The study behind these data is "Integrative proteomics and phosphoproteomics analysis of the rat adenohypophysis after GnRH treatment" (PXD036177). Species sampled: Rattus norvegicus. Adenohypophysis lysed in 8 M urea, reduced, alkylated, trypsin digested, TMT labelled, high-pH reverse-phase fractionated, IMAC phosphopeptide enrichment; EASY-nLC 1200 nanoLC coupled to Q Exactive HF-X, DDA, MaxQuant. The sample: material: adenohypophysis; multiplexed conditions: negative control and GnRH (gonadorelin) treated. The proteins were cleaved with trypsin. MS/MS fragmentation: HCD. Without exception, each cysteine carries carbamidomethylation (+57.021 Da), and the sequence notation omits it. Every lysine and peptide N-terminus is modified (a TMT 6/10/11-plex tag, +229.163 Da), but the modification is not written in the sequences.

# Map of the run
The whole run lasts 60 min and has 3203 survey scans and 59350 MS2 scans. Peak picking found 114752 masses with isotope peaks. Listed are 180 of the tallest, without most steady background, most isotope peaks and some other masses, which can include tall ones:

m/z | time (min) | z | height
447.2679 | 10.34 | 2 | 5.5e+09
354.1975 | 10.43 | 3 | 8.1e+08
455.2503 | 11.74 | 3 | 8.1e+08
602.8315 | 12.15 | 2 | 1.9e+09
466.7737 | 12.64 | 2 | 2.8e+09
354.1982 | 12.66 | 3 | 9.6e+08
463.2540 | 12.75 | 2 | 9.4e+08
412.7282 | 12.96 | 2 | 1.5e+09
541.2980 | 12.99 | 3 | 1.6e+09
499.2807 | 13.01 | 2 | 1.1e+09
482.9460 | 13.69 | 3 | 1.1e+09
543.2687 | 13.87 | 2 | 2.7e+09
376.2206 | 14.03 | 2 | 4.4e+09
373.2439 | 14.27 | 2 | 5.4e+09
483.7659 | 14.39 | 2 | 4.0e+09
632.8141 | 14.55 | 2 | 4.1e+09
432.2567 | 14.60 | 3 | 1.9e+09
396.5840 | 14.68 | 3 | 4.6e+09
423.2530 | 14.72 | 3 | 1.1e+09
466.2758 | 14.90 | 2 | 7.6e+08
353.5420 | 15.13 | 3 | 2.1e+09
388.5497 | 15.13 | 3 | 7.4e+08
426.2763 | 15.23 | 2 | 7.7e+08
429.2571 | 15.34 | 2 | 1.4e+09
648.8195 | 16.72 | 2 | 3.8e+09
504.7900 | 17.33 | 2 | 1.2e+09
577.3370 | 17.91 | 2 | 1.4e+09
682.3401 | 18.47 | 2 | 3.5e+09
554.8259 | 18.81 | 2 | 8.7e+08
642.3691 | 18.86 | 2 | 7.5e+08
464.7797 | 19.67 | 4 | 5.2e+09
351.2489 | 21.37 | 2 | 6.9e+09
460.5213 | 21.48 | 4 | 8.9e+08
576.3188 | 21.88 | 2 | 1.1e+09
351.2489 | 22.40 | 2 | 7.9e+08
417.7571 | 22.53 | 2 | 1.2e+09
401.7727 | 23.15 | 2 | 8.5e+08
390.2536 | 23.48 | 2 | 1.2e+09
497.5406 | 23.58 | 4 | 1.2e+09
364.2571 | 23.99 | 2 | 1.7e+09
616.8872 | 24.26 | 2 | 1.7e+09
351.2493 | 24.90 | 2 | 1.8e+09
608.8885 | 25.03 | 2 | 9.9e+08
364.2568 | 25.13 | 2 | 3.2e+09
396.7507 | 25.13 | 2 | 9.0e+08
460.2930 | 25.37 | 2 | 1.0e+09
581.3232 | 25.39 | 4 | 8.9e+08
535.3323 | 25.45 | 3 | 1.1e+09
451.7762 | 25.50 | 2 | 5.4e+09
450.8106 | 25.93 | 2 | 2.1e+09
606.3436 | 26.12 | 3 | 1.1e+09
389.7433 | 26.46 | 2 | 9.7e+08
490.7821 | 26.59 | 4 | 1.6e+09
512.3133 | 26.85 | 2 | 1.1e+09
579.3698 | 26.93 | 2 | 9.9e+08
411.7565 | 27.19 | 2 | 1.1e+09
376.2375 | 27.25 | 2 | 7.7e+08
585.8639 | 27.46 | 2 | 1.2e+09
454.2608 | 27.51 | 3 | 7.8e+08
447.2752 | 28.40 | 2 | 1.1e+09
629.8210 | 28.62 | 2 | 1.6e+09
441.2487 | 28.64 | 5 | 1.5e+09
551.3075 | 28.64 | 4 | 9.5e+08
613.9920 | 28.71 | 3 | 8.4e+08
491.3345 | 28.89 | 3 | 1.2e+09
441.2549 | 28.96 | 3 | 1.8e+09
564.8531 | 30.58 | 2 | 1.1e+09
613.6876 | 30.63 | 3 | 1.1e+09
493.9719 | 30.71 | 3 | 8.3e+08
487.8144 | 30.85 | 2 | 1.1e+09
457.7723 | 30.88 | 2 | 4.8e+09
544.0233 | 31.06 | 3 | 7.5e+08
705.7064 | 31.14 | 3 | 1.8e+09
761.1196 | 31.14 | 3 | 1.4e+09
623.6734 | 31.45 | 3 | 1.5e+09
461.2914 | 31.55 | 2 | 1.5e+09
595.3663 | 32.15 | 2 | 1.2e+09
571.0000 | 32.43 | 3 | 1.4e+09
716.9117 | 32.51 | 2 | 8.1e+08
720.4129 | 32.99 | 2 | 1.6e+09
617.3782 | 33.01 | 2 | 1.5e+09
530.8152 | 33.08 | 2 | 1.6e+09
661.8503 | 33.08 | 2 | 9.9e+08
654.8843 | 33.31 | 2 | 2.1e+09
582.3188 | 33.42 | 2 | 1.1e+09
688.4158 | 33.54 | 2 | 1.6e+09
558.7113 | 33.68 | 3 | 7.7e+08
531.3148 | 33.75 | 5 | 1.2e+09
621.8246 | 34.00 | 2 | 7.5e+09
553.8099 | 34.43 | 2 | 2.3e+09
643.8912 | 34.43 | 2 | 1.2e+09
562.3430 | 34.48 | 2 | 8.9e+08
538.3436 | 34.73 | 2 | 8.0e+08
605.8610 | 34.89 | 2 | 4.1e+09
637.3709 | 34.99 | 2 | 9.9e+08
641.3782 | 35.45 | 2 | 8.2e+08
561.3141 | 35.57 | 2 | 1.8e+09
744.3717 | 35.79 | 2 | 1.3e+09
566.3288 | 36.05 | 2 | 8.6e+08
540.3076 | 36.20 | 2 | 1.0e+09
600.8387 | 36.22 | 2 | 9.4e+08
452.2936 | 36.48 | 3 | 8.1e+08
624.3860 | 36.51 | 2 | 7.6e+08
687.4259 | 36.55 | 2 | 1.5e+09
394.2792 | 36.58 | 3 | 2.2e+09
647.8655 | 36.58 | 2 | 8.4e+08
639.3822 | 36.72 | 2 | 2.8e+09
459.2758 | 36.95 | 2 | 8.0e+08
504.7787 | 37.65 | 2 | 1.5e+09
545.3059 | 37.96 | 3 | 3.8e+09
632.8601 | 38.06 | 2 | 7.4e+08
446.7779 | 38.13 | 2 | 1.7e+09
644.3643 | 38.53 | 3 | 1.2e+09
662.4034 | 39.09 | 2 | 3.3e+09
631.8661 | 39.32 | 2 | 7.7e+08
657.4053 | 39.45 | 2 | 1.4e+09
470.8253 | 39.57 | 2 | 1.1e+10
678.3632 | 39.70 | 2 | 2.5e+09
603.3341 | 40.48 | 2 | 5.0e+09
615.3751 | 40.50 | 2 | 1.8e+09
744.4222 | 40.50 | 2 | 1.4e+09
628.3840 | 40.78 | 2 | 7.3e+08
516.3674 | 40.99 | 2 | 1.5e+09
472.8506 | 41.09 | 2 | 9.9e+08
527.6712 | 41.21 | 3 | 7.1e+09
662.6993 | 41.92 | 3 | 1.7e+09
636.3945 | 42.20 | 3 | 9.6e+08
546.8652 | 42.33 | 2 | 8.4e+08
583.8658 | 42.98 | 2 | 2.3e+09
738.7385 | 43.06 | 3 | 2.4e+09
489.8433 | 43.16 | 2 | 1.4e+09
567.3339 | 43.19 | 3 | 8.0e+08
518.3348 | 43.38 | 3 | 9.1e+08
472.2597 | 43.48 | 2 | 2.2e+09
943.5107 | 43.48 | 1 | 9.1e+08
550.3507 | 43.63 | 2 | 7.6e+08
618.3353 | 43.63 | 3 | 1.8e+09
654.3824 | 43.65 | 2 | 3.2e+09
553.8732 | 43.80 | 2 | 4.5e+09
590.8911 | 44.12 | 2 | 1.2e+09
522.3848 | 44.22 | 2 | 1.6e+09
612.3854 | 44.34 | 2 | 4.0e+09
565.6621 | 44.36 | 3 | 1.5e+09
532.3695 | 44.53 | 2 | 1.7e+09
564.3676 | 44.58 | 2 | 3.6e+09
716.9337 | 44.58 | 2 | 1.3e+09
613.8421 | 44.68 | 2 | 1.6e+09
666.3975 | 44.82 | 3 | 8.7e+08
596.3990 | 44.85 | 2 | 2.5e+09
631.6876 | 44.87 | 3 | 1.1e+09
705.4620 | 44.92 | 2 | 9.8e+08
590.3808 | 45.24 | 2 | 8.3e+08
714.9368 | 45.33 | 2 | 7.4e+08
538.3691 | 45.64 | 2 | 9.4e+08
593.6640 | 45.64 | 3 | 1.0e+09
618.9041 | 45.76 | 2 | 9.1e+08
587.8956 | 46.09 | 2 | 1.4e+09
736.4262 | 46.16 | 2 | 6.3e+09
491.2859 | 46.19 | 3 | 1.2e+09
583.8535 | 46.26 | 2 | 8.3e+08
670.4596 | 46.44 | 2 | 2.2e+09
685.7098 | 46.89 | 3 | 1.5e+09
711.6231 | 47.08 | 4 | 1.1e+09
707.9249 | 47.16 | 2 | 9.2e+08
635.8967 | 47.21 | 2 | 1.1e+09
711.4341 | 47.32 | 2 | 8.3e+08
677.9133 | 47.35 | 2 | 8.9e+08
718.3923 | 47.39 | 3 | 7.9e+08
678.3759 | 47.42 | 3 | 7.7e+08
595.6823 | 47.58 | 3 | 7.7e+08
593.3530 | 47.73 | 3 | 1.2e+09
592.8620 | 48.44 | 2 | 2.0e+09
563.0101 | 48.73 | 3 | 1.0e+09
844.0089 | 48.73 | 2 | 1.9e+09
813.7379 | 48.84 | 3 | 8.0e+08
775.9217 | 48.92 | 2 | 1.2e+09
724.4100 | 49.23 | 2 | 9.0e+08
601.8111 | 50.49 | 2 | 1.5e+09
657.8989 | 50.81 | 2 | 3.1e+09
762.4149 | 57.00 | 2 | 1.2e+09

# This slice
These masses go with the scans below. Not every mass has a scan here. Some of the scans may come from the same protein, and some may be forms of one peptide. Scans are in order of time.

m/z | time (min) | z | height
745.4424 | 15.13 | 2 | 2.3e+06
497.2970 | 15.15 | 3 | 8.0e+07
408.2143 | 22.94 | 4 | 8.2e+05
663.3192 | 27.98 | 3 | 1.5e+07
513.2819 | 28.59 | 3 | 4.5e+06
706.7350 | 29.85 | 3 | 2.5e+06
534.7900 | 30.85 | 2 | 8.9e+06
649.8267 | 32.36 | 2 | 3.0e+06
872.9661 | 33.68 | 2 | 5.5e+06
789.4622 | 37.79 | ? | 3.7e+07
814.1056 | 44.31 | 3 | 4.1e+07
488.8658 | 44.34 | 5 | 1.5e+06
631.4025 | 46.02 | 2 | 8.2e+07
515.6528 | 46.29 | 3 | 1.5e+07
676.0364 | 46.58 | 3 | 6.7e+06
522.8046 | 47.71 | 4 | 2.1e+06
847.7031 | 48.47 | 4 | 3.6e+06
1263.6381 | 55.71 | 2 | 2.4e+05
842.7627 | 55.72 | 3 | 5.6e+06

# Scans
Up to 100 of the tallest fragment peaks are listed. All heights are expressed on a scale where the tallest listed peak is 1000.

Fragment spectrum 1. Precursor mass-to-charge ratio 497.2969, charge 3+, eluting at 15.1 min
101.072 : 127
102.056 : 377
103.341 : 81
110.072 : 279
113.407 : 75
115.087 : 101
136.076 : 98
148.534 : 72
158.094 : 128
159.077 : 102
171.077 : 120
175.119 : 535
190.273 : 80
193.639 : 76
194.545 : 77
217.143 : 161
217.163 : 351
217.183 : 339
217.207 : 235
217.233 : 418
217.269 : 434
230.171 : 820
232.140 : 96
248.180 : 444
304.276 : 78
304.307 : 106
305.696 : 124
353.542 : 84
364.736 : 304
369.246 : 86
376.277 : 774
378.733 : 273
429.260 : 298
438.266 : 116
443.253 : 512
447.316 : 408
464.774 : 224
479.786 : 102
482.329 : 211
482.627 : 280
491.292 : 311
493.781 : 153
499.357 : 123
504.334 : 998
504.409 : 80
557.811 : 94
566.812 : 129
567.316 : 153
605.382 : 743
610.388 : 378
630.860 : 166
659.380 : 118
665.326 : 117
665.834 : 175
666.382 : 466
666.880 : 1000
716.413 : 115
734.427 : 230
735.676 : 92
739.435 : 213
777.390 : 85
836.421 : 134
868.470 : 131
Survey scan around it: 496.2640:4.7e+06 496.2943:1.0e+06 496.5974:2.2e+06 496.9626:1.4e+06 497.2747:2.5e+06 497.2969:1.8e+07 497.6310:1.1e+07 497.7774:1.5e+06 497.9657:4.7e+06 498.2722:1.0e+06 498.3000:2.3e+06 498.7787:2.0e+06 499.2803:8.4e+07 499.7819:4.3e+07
Proposed peptides:
1. RLQEETGAK (99%)
Fragment assignments:
imm Q: 101.072
imm E: 102.056
b_1^2: 193.639
cleaved tag: 230.171
b_3-17^2: 305.696
y_1: 376.277
b_4^2: 378.733
b_5^2: 443.253
y_2: 447.316
b_2-17: 482.329
parent-18^3: 491.292
b_6^2: 493.781
b_2: 499.357
y_3: 504.334
b_8^2: 557.811
y_4: 605.382
b_3-17: 610.388
y_5-18: 716.413
y_5: 734.427
b_4-17: 739.435
b_5-17: 868.470

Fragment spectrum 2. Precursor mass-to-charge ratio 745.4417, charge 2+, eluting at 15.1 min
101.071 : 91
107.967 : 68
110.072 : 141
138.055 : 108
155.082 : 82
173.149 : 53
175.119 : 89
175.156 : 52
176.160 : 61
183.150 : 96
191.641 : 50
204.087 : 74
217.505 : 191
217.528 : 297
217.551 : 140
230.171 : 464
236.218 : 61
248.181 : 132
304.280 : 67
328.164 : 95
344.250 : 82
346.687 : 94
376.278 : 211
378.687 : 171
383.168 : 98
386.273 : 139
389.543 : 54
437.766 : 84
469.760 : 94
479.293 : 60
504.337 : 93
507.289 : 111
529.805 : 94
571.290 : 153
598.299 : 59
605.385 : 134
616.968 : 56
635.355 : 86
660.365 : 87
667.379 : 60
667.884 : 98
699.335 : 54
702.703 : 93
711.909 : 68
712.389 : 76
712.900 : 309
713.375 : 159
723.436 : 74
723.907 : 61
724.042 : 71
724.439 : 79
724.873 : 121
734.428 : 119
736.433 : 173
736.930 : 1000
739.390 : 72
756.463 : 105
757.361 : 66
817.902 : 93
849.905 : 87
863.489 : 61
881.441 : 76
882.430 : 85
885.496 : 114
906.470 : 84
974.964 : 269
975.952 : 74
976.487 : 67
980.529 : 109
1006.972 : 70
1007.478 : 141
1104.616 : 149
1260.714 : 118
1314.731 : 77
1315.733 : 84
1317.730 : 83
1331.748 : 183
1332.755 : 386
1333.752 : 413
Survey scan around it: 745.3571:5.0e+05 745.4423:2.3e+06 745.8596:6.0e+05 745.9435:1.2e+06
Same neutral mass as scan 1, at another charge and at about the same time. Recurring here: that scan's y_1, y_3, y_4 and y_5.
Proposed peptides:
1. RLQEETGAK (95%)
Fragment assignments:
imm Q: 101.071
cleaved tag: 230.171
y_1: 376.278
b_1: 386.273
y_3: 504.337
y_4: 605.385
y_5: 734.428
parent-18^2: 736.433
parent-17^2: 736.930
b_4: 756.463
b_5: 885.496
y_8: 1104.616

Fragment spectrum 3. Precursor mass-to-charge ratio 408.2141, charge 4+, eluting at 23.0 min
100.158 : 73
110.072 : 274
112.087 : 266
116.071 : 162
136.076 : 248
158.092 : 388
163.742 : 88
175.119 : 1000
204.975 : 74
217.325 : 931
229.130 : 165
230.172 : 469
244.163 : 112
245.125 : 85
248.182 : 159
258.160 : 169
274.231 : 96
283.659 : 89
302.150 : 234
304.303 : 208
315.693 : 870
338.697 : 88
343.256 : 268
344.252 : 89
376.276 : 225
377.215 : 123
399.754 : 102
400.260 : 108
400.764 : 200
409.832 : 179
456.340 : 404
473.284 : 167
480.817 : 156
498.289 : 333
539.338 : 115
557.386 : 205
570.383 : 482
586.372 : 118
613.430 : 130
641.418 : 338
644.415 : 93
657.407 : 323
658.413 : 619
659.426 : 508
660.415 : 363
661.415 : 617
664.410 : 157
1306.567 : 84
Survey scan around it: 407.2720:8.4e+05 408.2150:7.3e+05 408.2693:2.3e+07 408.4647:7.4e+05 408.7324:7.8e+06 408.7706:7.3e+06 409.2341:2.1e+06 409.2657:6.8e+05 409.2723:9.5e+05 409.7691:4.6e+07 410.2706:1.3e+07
Proposed peptides: no peptide assigned

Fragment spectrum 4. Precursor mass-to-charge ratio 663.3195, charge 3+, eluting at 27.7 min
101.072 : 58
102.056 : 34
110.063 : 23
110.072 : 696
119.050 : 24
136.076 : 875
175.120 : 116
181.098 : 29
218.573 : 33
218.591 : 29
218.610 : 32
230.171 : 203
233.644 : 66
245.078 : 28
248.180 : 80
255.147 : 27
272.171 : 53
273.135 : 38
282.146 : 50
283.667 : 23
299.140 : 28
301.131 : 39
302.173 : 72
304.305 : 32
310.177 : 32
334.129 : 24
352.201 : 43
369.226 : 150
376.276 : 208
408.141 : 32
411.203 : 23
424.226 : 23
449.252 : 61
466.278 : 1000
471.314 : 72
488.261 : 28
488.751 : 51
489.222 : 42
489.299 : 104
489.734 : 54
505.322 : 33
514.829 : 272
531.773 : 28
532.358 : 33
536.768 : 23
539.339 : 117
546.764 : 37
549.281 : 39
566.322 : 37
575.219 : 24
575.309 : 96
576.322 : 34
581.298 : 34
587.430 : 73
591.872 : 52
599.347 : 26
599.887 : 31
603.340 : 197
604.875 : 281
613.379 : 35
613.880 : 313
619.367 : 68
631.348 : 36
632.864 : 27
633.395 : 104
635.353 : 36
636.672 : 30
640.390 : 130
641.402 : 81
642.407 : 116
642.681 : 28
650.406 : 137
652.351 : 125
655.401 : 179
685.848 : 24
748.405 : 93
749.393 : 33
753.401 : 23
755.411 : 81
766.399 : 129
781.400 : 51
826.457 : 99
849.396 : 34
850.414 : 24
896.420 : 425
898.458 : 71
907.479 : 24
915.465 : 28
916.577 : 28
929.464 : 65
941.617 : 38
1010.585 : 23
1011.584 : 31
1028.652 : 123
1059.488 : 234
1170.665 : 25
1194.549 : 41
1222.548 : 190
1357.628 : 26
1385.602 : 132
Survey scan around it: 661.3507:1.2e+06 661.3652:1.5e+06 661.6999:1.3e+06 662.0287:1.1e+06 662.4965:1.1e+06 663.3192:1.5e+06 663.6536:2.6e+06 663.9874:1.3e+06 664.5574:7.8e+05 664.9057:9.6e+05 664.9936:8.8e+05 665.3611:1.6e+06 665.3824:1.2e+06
Proposed peptides:
1. STAYEDYYYHPPPR (99%)
Fragment assignments:
imm E: 102.056
imm H: 110.072
imm Y: 136.076
y_1: 175.120
cleaved tag: 230.171
y_4^2: 233.644
int. ED: 245.078
y_2-17: 255.147
y_2: 272.171
int. YH-28: 273.135
int. YH: 301.131
y_5^2: 302.173
y_3-17: 352.201
y_3: 369.226
int. YED: 408.141
y_4-17: 449.252
y_4: 466.278
y_8^2: 546.764
y_5: 603.340
b_4: 652.351
a_5: 753.401
y_6: 766.399
b_5: 781.400
b_6: 896.420
y_7: 929.464
b_7: 1059.488
a_8: 1194.549
b_8: 1222.548
b_9: 1385.602

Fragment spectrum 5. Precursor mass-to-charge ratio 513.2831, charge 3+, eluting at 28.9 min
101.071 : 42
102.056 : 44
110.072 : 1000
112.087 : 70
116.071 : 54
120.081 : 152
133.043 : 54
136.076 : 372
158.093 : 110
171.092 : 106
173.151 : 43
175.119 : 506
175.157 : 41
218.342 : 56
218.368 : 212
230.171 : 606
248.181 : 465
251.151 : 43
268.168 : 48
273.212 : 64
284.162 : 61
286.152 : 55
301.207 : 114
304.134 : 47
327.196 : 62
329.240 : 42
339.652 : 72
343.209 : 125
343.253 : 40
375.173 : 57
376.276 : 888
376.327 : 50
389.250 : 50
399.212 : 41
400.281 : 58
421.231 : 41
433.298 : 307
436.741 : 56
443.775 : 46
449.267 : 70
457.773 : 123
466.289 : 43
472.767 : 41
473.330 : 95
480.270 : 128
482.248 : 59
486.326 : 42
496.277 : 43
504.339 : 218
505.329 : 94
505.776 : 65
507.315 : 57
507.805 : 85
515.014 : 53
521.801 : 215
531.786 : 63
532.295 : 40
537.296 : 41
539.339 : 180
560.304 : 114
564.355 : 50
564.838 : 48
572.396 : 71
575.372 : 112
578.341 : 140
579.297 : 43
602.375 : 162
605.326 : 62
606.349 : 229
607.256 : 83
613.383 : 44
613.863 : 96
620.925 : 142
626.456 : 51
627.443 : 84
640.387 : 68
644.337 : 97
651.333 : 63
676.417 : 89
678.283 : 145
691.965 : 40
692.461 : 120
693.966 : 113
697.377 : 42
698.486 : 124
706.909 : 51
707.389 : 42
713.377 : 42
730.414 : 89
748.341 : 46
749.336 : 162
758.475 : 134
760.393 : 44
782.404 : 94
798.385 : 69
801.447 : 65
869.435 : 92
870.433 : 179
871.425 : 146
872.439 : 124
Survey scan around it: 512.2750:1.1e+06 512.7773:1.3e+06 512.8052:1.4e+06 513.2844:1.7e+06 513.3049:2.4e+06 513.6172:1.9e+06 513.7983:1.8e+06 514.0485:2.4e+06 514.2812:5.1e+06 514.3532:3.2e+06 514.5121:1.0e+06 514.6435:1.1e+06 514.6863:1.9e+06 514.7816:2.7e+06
Proposed peptides:
1. N(+0.98)DM(+15.99)AALTAAGK (98%)
Fragment assignments:
cleaved tag: 230.171
y_1: 376.276
y_2: 433.298
y_8-17^2: 457.773
y_8^2: 466.289
y_3-18: 486.326
y_3: 504.339
y_4: 575.372
b_3: 607.256
y_5: 676.417
b_5: 749.336

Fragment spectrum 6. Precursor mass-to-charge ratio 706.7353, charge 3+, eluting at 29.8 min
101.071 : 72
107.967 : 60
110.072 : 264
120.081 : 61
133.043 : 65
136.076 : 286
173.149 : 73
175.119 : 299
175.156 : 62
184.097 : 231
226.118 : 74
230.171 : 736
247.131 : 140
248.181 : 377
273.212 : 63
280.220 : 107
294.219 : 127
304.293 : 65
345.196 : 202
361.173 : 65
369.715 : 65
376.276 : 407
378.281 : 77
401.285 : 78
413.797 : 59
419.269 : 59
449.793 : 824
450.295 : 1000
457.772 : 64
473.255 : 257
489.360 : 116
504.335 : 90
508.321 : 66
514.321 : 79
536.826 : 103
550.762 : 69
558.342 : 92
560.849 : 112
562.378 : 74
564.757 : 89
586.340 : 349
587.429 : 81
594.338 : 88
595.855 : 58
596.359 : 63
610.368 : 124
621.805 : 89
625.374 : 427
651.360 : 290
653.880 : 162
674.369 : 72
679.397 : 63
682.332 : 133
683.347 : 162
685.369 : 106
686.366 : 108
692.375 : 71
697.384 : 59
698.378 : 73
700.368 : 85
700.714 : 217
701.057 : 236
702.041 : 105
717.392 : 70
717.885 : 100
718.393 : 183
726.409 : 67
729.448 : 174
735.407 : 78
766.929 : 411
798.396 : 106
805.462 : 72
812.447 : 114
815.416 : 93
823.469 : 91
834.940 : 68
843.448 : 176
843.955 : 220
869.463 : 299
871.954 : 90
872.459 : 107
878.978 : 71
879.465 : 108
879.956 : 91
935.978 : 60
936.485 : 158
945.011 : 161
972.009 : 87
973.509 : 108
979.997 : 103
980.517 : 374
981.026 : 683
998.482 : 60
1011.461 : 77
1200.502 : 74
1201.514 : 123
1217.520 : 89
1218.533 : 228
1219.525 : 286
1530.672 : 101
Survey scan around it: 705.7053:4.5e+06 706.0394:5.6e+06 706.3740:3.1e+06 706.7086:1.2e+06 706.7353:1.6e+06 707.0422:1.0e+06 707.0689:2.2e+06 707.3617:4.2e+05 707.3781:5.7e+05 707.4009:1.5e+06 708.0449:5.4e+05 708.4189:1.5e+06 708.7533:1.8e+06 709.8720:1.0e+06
Proposed peptides:
1. DQLPADECNKLK (99%)
Fragment assignments:
imm Q: 101.071
imm C(cam): 133.043
cleaved tag: 230.171
b_1: 345.196
y_1: 376.276
b_2: 473.255
y_2: 489.360
a_3: 558.342
y_5^2: 560.849
b_3: 586.340
y_6^2: 625.374
y_7-17^2: 674.369
parent-17^3: 701.057
y_8^2: 718.393
y_9^2: 766.929
b_10^2: 815.416
y_10^2: 823.469
b_6: 869.463
b_11^2: 871.954
b_11^2 iso1: 872.459
y_11-17^2: 878.978
b_7: 998.482

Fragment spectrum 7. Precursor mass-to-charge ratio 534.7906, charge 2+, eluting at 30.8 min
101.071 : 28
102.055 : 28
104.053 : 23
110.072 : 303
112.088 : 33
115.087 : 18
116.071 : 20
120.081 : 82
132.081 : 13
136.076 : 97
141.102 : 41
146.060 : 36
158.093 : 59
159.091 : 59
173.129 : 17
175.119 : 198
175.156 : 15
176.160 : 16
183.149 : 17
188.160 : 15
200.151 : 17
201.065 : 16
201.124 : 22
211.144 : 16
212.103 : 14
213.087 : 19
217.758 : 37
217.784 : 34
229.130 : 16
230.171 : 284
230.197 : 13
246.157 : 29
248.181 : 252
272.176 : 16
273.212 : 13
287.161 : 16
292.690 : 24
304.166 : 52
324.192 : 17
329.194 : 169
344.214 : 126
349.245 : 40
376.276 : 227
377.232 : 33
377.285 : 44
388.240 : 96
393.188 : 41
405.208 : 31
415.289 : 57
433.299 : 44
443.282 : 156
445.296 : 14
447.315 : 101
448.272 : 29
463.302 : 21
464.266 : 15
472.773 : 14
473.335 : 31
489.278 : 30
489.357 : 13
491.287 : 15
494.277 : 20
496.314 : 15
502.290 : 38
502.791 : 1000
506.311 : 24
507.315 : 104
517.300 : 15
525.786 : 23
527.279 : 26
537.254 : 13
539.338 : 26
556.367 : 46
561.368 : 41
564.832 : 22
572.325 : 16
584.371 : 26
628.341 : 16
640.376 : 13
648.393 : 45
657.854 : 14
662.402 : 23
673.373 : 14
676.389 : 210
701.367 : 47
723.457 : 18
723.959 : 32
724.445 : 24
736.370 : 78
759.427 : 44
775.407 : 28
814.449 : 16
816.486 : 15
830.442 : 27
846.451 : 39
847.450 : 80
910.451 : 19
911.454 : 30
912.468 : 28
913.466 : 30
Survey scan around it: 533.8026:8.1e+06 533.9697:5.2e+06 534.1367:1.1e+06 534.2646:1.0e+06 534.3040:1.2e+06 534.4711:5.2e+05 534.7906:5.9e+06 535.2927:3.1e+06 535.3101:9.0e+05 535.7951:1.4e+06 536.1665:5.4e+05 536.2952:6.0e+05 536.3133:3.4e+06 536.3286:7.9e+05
Proposed peptides:
1. FALDM(+15.99)AR (90%)
Fragment assignments:
imm M: 104.053
imm R-17: 112.088
imm F: 120.081
y_1-17: 158.093
y_1: 175.119
y_2-17: 229.130
cleaved tag: 230.171
y_2: 246.157
y_3-64: 329.194
a_1: 349.245
b_1: 377.232
y_3: 393.188
b_2: 448.272
parent-64^2: 502.791
parent-18^2: 525.786
b_3: 561.368
y_6-64: 628.341
a_4: 648.393
b_4: 676.389
b_5-64: 759.427

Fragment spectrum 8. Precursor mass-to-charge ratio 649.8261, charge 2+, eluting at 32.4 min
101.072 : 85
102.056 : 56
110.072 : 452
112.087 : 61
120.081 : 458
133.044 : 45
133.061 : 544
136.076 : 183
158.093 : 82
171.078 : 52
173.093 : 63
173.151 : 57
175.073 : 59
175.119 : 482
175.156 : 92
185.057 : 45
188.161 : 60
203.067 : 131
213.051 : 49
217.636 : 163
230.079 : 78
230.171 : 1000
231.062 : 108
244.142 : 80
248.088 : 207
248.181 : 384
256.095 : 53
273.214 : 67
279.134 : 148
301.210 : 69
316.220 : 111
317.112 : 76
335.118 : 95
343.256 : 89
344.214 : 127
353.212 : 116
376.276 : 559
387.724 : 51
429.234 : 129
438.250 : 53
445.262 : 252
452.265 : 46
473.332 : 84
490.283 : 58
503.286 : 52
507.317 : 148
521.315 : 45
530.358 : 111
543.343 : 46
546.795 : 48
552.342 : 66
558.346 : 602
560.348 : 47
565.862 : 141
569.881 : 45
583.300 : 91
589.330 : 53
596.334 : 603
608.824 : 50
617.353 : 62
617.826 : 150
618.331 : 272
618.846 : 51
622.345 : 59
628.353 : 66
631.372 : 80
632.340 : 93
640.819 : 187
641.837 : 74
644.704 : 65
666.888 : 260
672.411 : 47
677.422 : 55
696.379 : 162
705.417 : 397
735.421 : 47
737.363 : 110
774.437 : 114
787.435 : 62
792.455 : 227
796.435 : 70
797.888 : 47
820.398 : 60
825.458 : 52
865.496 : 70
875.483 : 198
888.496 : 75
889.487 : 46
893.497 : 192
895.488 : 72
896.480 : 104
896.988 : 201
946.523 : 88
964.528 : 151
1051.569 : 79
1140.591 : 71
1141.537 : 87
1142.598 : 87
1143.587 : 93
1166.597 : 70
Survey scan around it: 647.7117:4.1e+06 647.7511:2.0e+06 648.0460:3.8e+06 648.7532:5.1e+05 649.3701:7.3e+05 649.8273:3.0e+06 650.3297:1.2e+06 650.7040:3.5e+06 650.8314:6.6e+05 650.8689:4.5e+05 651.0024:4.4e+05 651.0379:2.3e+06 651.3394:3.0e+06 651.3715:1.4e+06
Proposed peptides:
1. SQIFSTASDN (99%)
Fragment assignments:
imm Q: 101.072
imm F: 120.081
y_1: 133.061
y_2-18: 230.079
cleaved tag: 230.171
y_2-17: 231.062
y_2: 248.088
y_3-18: 317.112
y_3: 335.118
b_2: 445.262
a_3: 530.358
b_3: 558.346
parent-18^2: 640.819
a_4: 677.422
b_4: 705.417
b_5-18: 774.437
b_5: 792.455
a_6: 865.496
b_6-18: 875.483
b_6: 893.497
b_7-18: 946.523
b_7: 964.528
b_8: 1051.569
b_9: 1166.597

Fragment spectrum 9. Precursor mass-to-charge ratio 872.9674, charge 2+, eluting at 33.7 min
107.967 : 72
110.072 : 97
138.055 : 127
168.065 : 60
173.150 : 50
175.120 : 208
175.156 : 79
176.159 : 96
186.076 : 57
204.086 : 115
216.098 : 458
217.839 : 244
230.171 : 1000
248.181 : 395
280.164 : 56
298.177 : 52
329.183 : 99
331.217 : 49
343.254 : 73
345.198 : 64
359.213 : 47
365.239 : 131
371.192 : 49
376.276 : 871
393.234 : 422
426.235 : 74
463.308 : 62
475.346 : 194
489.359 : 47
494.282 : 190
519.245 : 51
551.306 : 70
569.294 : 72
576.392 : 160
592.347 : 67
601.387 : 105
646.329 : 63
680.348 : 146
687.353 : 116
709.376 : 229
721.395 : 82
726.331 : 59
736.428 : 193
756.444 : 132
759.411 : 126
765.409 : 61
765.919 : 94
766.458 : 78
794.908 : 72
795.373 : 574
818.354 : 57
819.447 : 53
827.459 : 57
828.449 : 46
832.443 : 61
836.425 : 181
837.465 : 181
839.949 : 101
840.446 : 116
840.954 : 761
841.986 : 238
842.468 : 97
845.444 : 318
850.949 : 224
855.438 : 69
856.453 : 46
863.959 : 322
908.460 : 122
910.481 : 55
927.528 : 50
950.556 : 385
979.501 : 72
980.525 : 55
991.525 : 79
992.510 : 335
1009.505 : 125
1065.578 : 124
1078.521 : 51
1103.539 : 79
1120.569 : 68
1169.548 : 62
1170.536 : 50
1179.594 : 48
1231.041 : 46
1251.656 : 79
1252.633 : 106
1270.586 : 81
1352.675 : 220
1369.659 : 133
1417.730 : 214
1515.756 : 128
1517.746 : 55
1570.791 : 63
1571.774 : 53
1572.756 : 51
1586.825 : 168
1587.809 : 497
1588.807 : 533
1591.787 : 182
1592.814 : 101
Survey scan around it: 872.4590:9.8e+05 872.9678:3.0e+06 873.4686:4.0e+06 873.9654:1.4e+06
Proposed peptides:
1. YTGEDLTCTVK (99%)
Fragment assignments:
cleaved tag: 230.171
a_1: 365.239
y_1: 376.276
b_1: 393.234
y_2: 475.346
b_2: 494.282
b_3: 551.306
y_3: 576.392
b_4: 680.348
y_4: 736.428
b_5: 795.373
y_5: 837.465
parent-18^2: 863.959
b_6: 908.460
y_6: 950.556
b_7: 1009.505
y_7: 1065.578
b_8: 1169.548
y_9: 1251.656
b_9: 1270.586
b_10: 1369.659

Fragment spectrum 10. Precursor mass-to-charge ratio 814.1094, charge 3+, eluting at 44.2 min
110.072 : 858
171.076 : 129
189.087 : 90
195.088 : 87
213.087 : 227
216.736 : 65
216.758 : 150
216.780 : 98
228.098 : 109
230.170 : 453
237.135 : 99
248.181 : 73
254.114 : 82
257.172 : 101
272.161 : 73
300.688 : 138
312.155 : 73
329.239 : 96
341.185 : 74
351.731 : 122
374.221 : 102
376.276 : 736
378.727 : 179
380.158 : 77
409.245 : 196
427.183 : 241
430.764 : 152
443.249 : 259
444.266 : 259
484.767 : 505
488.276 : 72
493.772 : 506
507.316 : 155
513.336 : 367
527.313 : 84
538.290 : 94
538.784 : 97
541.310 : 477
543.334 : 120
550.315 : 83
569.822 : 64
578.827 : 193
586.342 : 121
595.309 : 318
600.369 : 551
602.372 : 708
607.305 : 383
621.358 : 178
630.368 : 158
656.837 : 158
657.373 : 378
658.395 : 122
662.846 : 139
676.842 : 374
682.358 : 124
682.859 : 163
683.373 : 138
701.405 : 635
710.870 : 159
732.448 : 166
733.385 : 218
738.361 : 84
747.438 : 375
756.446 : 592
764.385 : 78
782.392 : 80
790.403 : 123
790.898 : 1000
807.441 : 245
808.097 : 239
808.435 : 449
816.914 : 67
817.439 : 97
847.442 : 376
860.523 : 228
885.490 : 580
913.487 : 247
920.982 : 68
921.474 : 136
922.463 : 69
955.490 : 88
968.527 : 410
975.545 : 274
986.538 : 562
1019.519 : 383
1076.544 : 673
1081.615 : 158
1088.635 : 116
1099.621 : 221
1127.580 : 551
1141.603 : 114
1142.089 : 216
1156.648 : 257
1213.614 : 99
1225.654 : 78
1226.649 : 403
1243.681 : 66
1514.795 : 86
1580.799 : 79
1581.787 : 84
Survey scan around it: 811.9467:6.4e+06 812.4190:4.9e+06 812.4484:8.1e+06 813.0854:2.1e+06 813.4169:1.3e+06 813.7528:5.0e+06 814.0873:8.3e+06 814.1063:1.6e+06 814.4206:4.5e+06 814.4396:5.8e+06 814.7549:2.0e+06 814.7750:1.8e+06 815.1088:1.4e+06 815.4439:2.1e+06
Proposed peptides:
1. KDDEENYLDLFSHK (99%)
Fragment assignments:
imm H: 110.072
cleaved tag: 230.170
y_2^2: 257.172
y_3^2: 300.688
b_2^2: 351.731
y_4^2: 374.221
y_1: 376.276
b_3^2: 409.245
y_5^2: 430.764
y_6^2: 488.276
y_2: 513.336
b_5^2: 538.290
b_6^2: 595.309
y_3: 600.369
b_7^2: 676.842
y_9^2: 683.373
b_8^2: 733.385
y_4: 747.438
b_9-17^2: 782.392
b_9^2: 790.898
parent-18^3: 808.097
parent-17^3: 808.435
b_10^2: 847.442
y_5: 860.523
b_11^2: 920.982
b_12-18^2: 955.490
y_6: 975.545
y_7: 1088.635
b_9: 1580.799

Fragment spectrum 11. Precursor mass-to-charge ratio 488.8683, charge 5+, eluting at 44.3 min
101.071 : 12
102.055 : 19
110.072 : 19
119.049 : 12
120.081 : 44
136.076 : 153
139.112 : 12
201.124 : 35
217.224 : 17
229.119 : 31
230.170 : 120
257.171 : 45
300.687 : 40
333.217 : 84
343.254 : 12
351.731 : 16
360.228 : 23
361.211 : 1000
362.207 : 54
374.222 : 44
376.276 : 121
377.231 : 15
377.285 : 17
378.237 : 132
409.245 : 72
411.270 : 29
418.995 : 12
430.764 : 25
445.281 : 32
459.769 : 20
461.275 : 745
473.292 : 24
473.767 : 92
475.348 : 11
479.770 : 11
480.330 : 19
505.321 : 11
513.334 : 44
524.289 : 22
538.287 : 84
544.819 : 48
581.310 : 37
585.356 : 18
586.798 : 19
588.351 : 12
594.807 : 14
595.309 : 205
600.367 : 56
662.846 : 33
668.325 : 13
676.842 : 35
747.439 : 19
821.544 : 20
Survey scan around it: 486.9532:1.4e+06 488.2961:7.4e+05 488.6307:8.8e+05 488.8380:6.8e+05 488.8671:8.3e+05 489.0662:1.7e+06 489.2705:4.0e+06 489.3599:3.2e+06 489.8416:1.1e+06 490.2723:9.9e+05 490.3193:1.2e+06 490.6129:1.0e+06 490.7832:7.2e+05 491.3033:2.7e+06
The same neutral mass as scan 10, at another charge and at about the same time. Shared peaks include that scan's y_1, y_2, y_2^2, y_3, y_3^2, y_4, y_4^2 and y_5^2.
Proposed peptides:
1. KDDEENYLDLFSHK (99%)
Fragment assignments:
imm E: 102.055
imm H: 110.072
imm F: 120.081
imm Y: 136.076
cleaved tag: 230.170
y_2^2: 257.171
y_3^2: 300.687
b_2^2: 351.731
y_4^2: 374.222
y_1: 376.276
b_3^2: 409.245
y_5^2: 430.764
b_4^2: 473.767
y_2: 513.334
b_5^2: 538.287
y_7^2: 544.819
b_6-17^2: 586.798
b_6^2: 595.309
y_3: 600.367
b_7-17^2: 668.325
b_7^2: 676.842
y_4: 747.439

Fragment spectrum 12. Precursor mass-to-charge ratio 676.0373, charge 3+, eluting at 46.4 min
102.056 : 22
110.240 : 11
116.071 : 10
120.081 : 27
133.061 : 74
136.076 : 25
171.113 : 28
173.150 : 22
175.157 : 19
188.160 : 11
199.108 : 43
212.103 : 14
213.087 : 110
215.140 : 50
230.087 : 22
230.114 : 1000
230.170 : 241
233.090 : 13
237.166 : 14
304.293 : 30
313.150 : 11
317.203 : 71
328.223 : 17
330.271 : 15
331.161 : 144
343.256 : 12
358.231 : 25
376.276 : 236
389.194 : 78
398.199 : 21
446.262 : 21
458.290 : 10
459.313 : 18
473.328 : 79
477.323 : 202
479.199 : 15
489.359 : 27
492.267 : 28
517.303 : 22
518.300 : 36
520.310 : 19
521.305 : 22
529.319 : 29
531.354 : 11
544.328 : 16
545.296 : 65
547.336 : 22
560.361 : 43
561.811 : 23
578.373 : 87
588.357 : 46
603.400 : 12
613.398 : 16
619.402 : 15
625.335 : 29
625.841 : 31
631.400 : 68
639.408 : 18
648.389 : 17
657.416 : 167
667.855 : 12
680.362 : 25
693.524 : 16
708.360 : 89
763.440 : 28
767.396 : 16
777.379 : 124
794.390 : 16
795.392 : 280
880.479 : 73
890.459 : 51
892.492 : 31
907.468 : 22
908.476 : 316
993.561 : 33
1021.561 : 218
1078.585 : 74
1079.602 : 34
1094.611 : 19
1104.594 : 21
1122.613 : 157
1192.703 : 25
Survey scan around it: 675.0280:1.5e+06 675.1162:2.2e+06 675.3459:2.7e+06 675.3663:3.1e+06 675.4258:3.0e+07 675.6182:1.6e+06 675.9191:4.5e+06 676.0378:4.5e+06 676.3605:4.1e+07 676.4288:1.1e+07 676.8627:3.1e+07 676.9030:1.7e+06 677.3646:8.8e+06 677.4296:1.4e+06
Proposed peptides:
1. IIYSGEELECNLK (65%)
2. something unlisted (35%)
Fragment assignments:
imm E: 102.056
imm Y: 136.076
cleaved tag: 230.170
b_1: 343.256
y_1: 376.276
y_2: 489.359
y_3: 603.400
b_3: 619.402
b_5: 763.440
y_11-17^2: 777.379
b_6: 892.492

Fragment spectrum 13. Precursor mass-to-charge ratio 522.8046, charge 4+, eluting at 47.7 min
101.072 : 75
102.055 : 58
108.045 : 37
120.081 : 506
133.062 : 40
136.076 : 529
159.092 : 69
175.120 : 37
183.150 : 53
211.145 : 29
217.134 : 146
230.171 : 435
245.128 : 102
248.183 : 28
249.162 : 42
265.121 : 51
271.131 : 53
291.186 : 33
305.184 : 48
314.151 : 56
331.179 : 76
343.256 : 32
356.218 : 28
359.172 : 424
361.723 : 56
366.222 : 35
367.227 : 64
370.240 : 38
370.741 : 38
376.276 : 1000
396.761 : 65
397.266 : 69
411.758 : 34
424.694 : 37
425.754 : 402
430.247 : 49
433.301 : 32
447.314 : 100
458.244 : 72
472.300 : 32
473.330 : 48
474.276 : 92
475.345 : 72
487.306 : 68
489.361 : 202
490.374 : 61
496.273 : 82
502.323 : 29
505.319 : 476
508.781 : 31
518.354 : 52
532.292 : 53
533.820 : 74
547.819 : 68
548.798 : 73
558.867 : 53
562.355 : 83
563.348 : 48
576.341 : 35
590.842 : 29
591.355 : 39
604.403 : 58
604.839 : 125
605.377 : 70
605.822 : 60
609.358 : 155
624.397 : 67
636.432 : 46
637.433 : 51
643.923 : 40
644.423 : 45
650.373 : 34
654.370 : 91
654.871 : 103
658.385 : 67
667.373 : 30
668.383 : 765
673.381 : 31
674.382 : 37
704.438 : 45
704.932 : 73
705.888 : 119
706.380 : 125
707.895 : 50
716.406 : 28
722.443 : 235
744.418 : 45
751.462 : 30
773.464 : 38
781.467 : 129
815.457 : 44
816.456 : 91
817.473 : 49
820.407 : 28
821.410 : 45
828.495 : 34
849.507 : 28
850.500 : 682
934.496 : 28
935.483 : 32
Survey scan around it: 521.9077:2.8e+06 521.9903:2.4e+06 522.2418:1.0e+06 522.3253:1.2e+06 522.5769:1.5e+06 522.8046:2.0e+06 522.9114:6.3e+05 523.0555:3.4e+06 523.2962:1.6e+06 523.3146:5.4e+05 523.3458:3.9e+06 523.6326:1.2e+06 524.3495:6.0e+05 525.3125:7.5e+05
Proposed peptides:
1. HELLQPFNVLYEK (99%)
Fragment assignments:
imm Q: 101.072
imm E: 102.055
imm F: 120.081
imm Y: 136.076
int. PF-28: 217.134
cleaved tag: 230.171
int. PF: 245.128
b_3^2: 305.184
int. ELL: 356.218
int. PFN: 359.172
b_4^2: 361.723
b_1: 367.227
y_1: 376.276
b_5^2: 425.754
int. PFNV: 458.244
b_6^2: 474.276
y_2-18: 487.306
b_2: 496.273
y_2: 505.319
b_7^2: 547.819
b_8^2: 604.839
b_3: 609.358
y_3-18: 650.373
b_9^2: 654.370
b_9^2 iso1: 654.871
y_3: 668.383
b_4-18: 704.438
b_4: 722.443
y_4: 781.467
b_5: 850.500

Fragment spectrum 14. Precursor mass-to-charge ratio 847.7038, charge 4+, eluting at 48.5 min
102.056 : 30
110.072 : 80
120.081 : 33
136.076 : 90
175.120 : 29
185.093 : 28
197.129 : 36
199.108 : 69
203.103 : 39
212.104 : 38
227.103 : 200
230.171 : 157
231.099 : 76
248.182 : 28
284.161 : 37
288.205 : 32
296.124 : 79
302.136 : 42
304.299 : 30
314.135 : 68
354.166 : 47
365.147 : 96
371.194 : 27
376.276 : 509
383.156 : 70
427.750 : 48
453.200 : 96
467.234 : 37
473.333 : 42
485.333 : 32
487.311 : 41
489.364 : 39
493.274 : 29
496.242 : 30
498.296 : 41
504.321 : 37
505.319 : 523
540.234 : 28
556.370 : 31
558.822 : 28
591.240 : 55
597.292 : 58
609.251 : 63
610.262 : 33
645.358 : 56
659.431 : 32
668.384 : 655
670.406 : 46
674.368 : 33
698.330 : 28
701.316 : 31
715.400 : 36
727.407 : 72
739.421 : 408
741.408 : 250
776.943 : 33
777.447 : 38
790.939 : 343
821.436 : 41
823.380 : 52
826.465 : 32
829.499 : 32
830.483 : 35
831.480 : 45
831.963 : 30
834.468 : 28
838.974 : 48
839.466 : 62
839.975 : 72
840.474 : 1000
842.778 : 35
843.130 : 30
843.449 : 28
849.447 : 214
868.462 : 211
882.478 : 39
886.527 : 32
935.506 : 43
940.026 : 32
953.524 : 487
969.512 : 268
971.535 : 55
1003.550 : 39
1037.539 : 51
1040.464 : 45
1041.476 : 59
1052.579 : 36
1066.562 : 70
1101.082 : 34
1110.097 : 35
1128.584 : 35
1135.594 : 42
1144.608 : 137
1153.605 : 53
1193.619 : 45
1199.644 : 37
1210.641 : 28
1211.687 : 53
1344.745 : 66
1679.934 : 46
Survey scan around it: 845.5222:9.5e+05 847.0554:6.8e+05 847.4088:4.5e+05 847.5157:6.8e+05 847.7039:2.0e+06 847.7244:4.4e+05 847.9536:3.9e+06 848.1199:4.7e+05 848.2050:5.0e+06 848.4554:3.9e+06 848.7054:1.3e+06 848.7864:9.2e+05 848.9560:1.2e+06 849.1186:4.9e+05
Proposed peptides:
1. AALAGGTTMIIDHVVPEPESSLTEAYEK (99%)
Fragment assignments:
imm E: 102.056
imm H: 110.072
imm Y: 136.076
int. TT-18: 185.093
int. VP: 197.129
int. PE-28: 199.108
int. TT: 203.103
int. PE: 227.103
cleaved tag: 230.171
int. TE: 231.099
int. PES-18: 296.124
int. TEA: 302.136
int. PES: 314.135
y_1: 376.276
int. PEPE: 453.200
b_3: 485.333
y_2-18: 487.311
y_2: 505.319
int. PEPES: 540.234
b_4: 556.370
y_3: 668.384
b_6: 670.406
y_4: 739.421
b_13^2: 741.408
b_14^2: 790.939
b_15-18^2: 831.480
b_15^2: 840.474
parent-17^4: 843.449
y_5: 868.462
b_17^2: 953.524
y_6: 969.512
b_9: 1003.550
b_19^2: 1066.562
b_20-18^2: 1101.082
b_20^2: 1110.097
b_21-18^2: 1144.608
b_21^2: 1153.605
b_12: 1344.745
b_15: 1679.934

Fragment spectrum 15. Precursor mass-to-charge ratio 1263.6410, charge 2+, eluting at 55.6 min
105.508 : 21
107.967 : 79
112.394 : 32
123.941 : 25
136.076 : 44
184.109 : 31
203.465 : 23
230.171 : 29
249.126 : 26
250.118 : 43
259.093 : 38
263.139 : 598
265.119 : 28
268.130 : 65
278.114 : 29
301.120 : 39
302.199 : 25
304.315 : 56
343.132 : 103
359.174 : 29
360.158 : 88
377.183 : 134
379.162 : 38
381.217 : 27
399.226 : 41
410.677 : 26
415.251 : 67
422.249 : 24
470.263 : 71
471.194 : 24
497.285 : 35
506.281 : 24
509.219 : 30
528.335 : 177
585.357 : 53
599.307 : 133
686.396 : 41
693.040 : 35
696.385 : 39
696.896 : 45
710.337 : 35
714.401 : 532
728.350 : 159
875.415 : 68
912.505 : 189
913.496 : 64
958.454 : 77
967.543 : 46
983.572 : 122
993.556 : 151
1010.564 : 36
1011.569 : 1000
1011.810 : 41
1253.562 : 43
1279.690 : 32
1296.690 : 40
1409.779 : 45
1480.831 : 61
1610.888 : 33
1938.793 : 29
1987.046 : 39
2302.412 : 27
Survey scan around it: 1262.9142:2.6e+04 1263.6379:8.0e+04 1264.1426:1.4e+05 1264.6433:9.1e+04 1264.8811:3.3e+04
Proposed peptides:
1. NAIGEPTVPSTLAEEFTYNPF (99%)
Fragment assignments:
imm Y: 136.076
cleaved tag: 230.171
int. FT: 249.126
int. YN-28: 250.118
int. EE: 259.093
y_2: 263.139
int. TY: 265.119
int. YN: 278.114
y_3-18: 359.174
y_3-17: 360.158
y_3: 377.183
int. TYN: 379.162
int. PSTL: 399.226
b_2: 415.251
int. PSTLA: 470.263
b_3: 528.335
b_4: 585.357
int. PSTLAE: 599.307
b_5-18: 696.385
b_5: 714.401
b_7: 912.505
a_8: 983.572
b_8-18: 993.556
b_8: 1011.569
b_11: 1296.690
b_12: 1409.779
b_13: 1480.831

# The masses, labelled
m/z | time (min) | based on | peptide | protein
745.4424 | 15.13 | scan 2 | RLQEETGAK | Khdrbs1 (or a close relative)
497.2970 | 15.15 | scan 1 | RLQEETGAK | Khdrbs1 (or a close relative)
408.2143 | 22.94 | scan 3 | unknown | -
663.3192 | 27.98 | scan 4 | STAYEDYYYHPPPR | Hnrnpr
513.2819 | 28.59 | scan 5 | N(+0.98)DM(+15.99)AALTAAGK | Atp5f1c
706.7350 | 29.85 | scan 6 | DQLPADECNKLK | Hspa9
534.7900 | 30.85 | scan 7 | FALDM(+15.99)AR | Ilk
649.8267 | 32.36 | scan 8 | SQIFSTASDN | Hspa5
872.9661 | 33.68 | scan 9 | YTGEDLTCTVK | Fndc3b
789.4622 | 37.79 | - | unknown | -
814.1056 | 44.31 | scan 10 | KDDEENYLDLFSHK | Khdrbs1
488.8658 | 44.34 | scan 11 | KDDEENYLDLFSHK | Khdrbs1
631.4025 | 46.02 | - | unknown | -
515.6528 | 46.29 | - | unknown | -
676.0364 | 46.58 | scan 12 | IIYSGEELECNLK (uncertain) | Fndc3b, if the peptide is right
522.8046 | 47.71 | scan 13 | HELLQPFNVLYEK | Pa2g4
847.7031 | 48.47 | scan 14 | AALAGGTTMIIDHVVPEPESSLTEAYEK | Dpysl3
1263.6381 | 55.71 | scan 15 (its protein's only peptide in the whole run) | NAIGEPTVPSTLAEEFTYNPF | Hagh (rests on one peptide)
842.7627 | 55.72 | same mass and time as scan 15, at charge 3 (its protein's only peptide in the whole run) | NAIGEPTVPSTLAEEFTYNPF | Hagh (rests on one peptide)

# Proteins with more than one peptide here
- Scans 1, 2, 10 and 11: 2 peptides of KH domain-containing, RNA-binding, signal transduction-associated protein 1 (Khdrbs1, Q91V33). These scans cover residues 139-152 and 186-194 of its 443 residues. 1 of the peptides could also come from a close relative.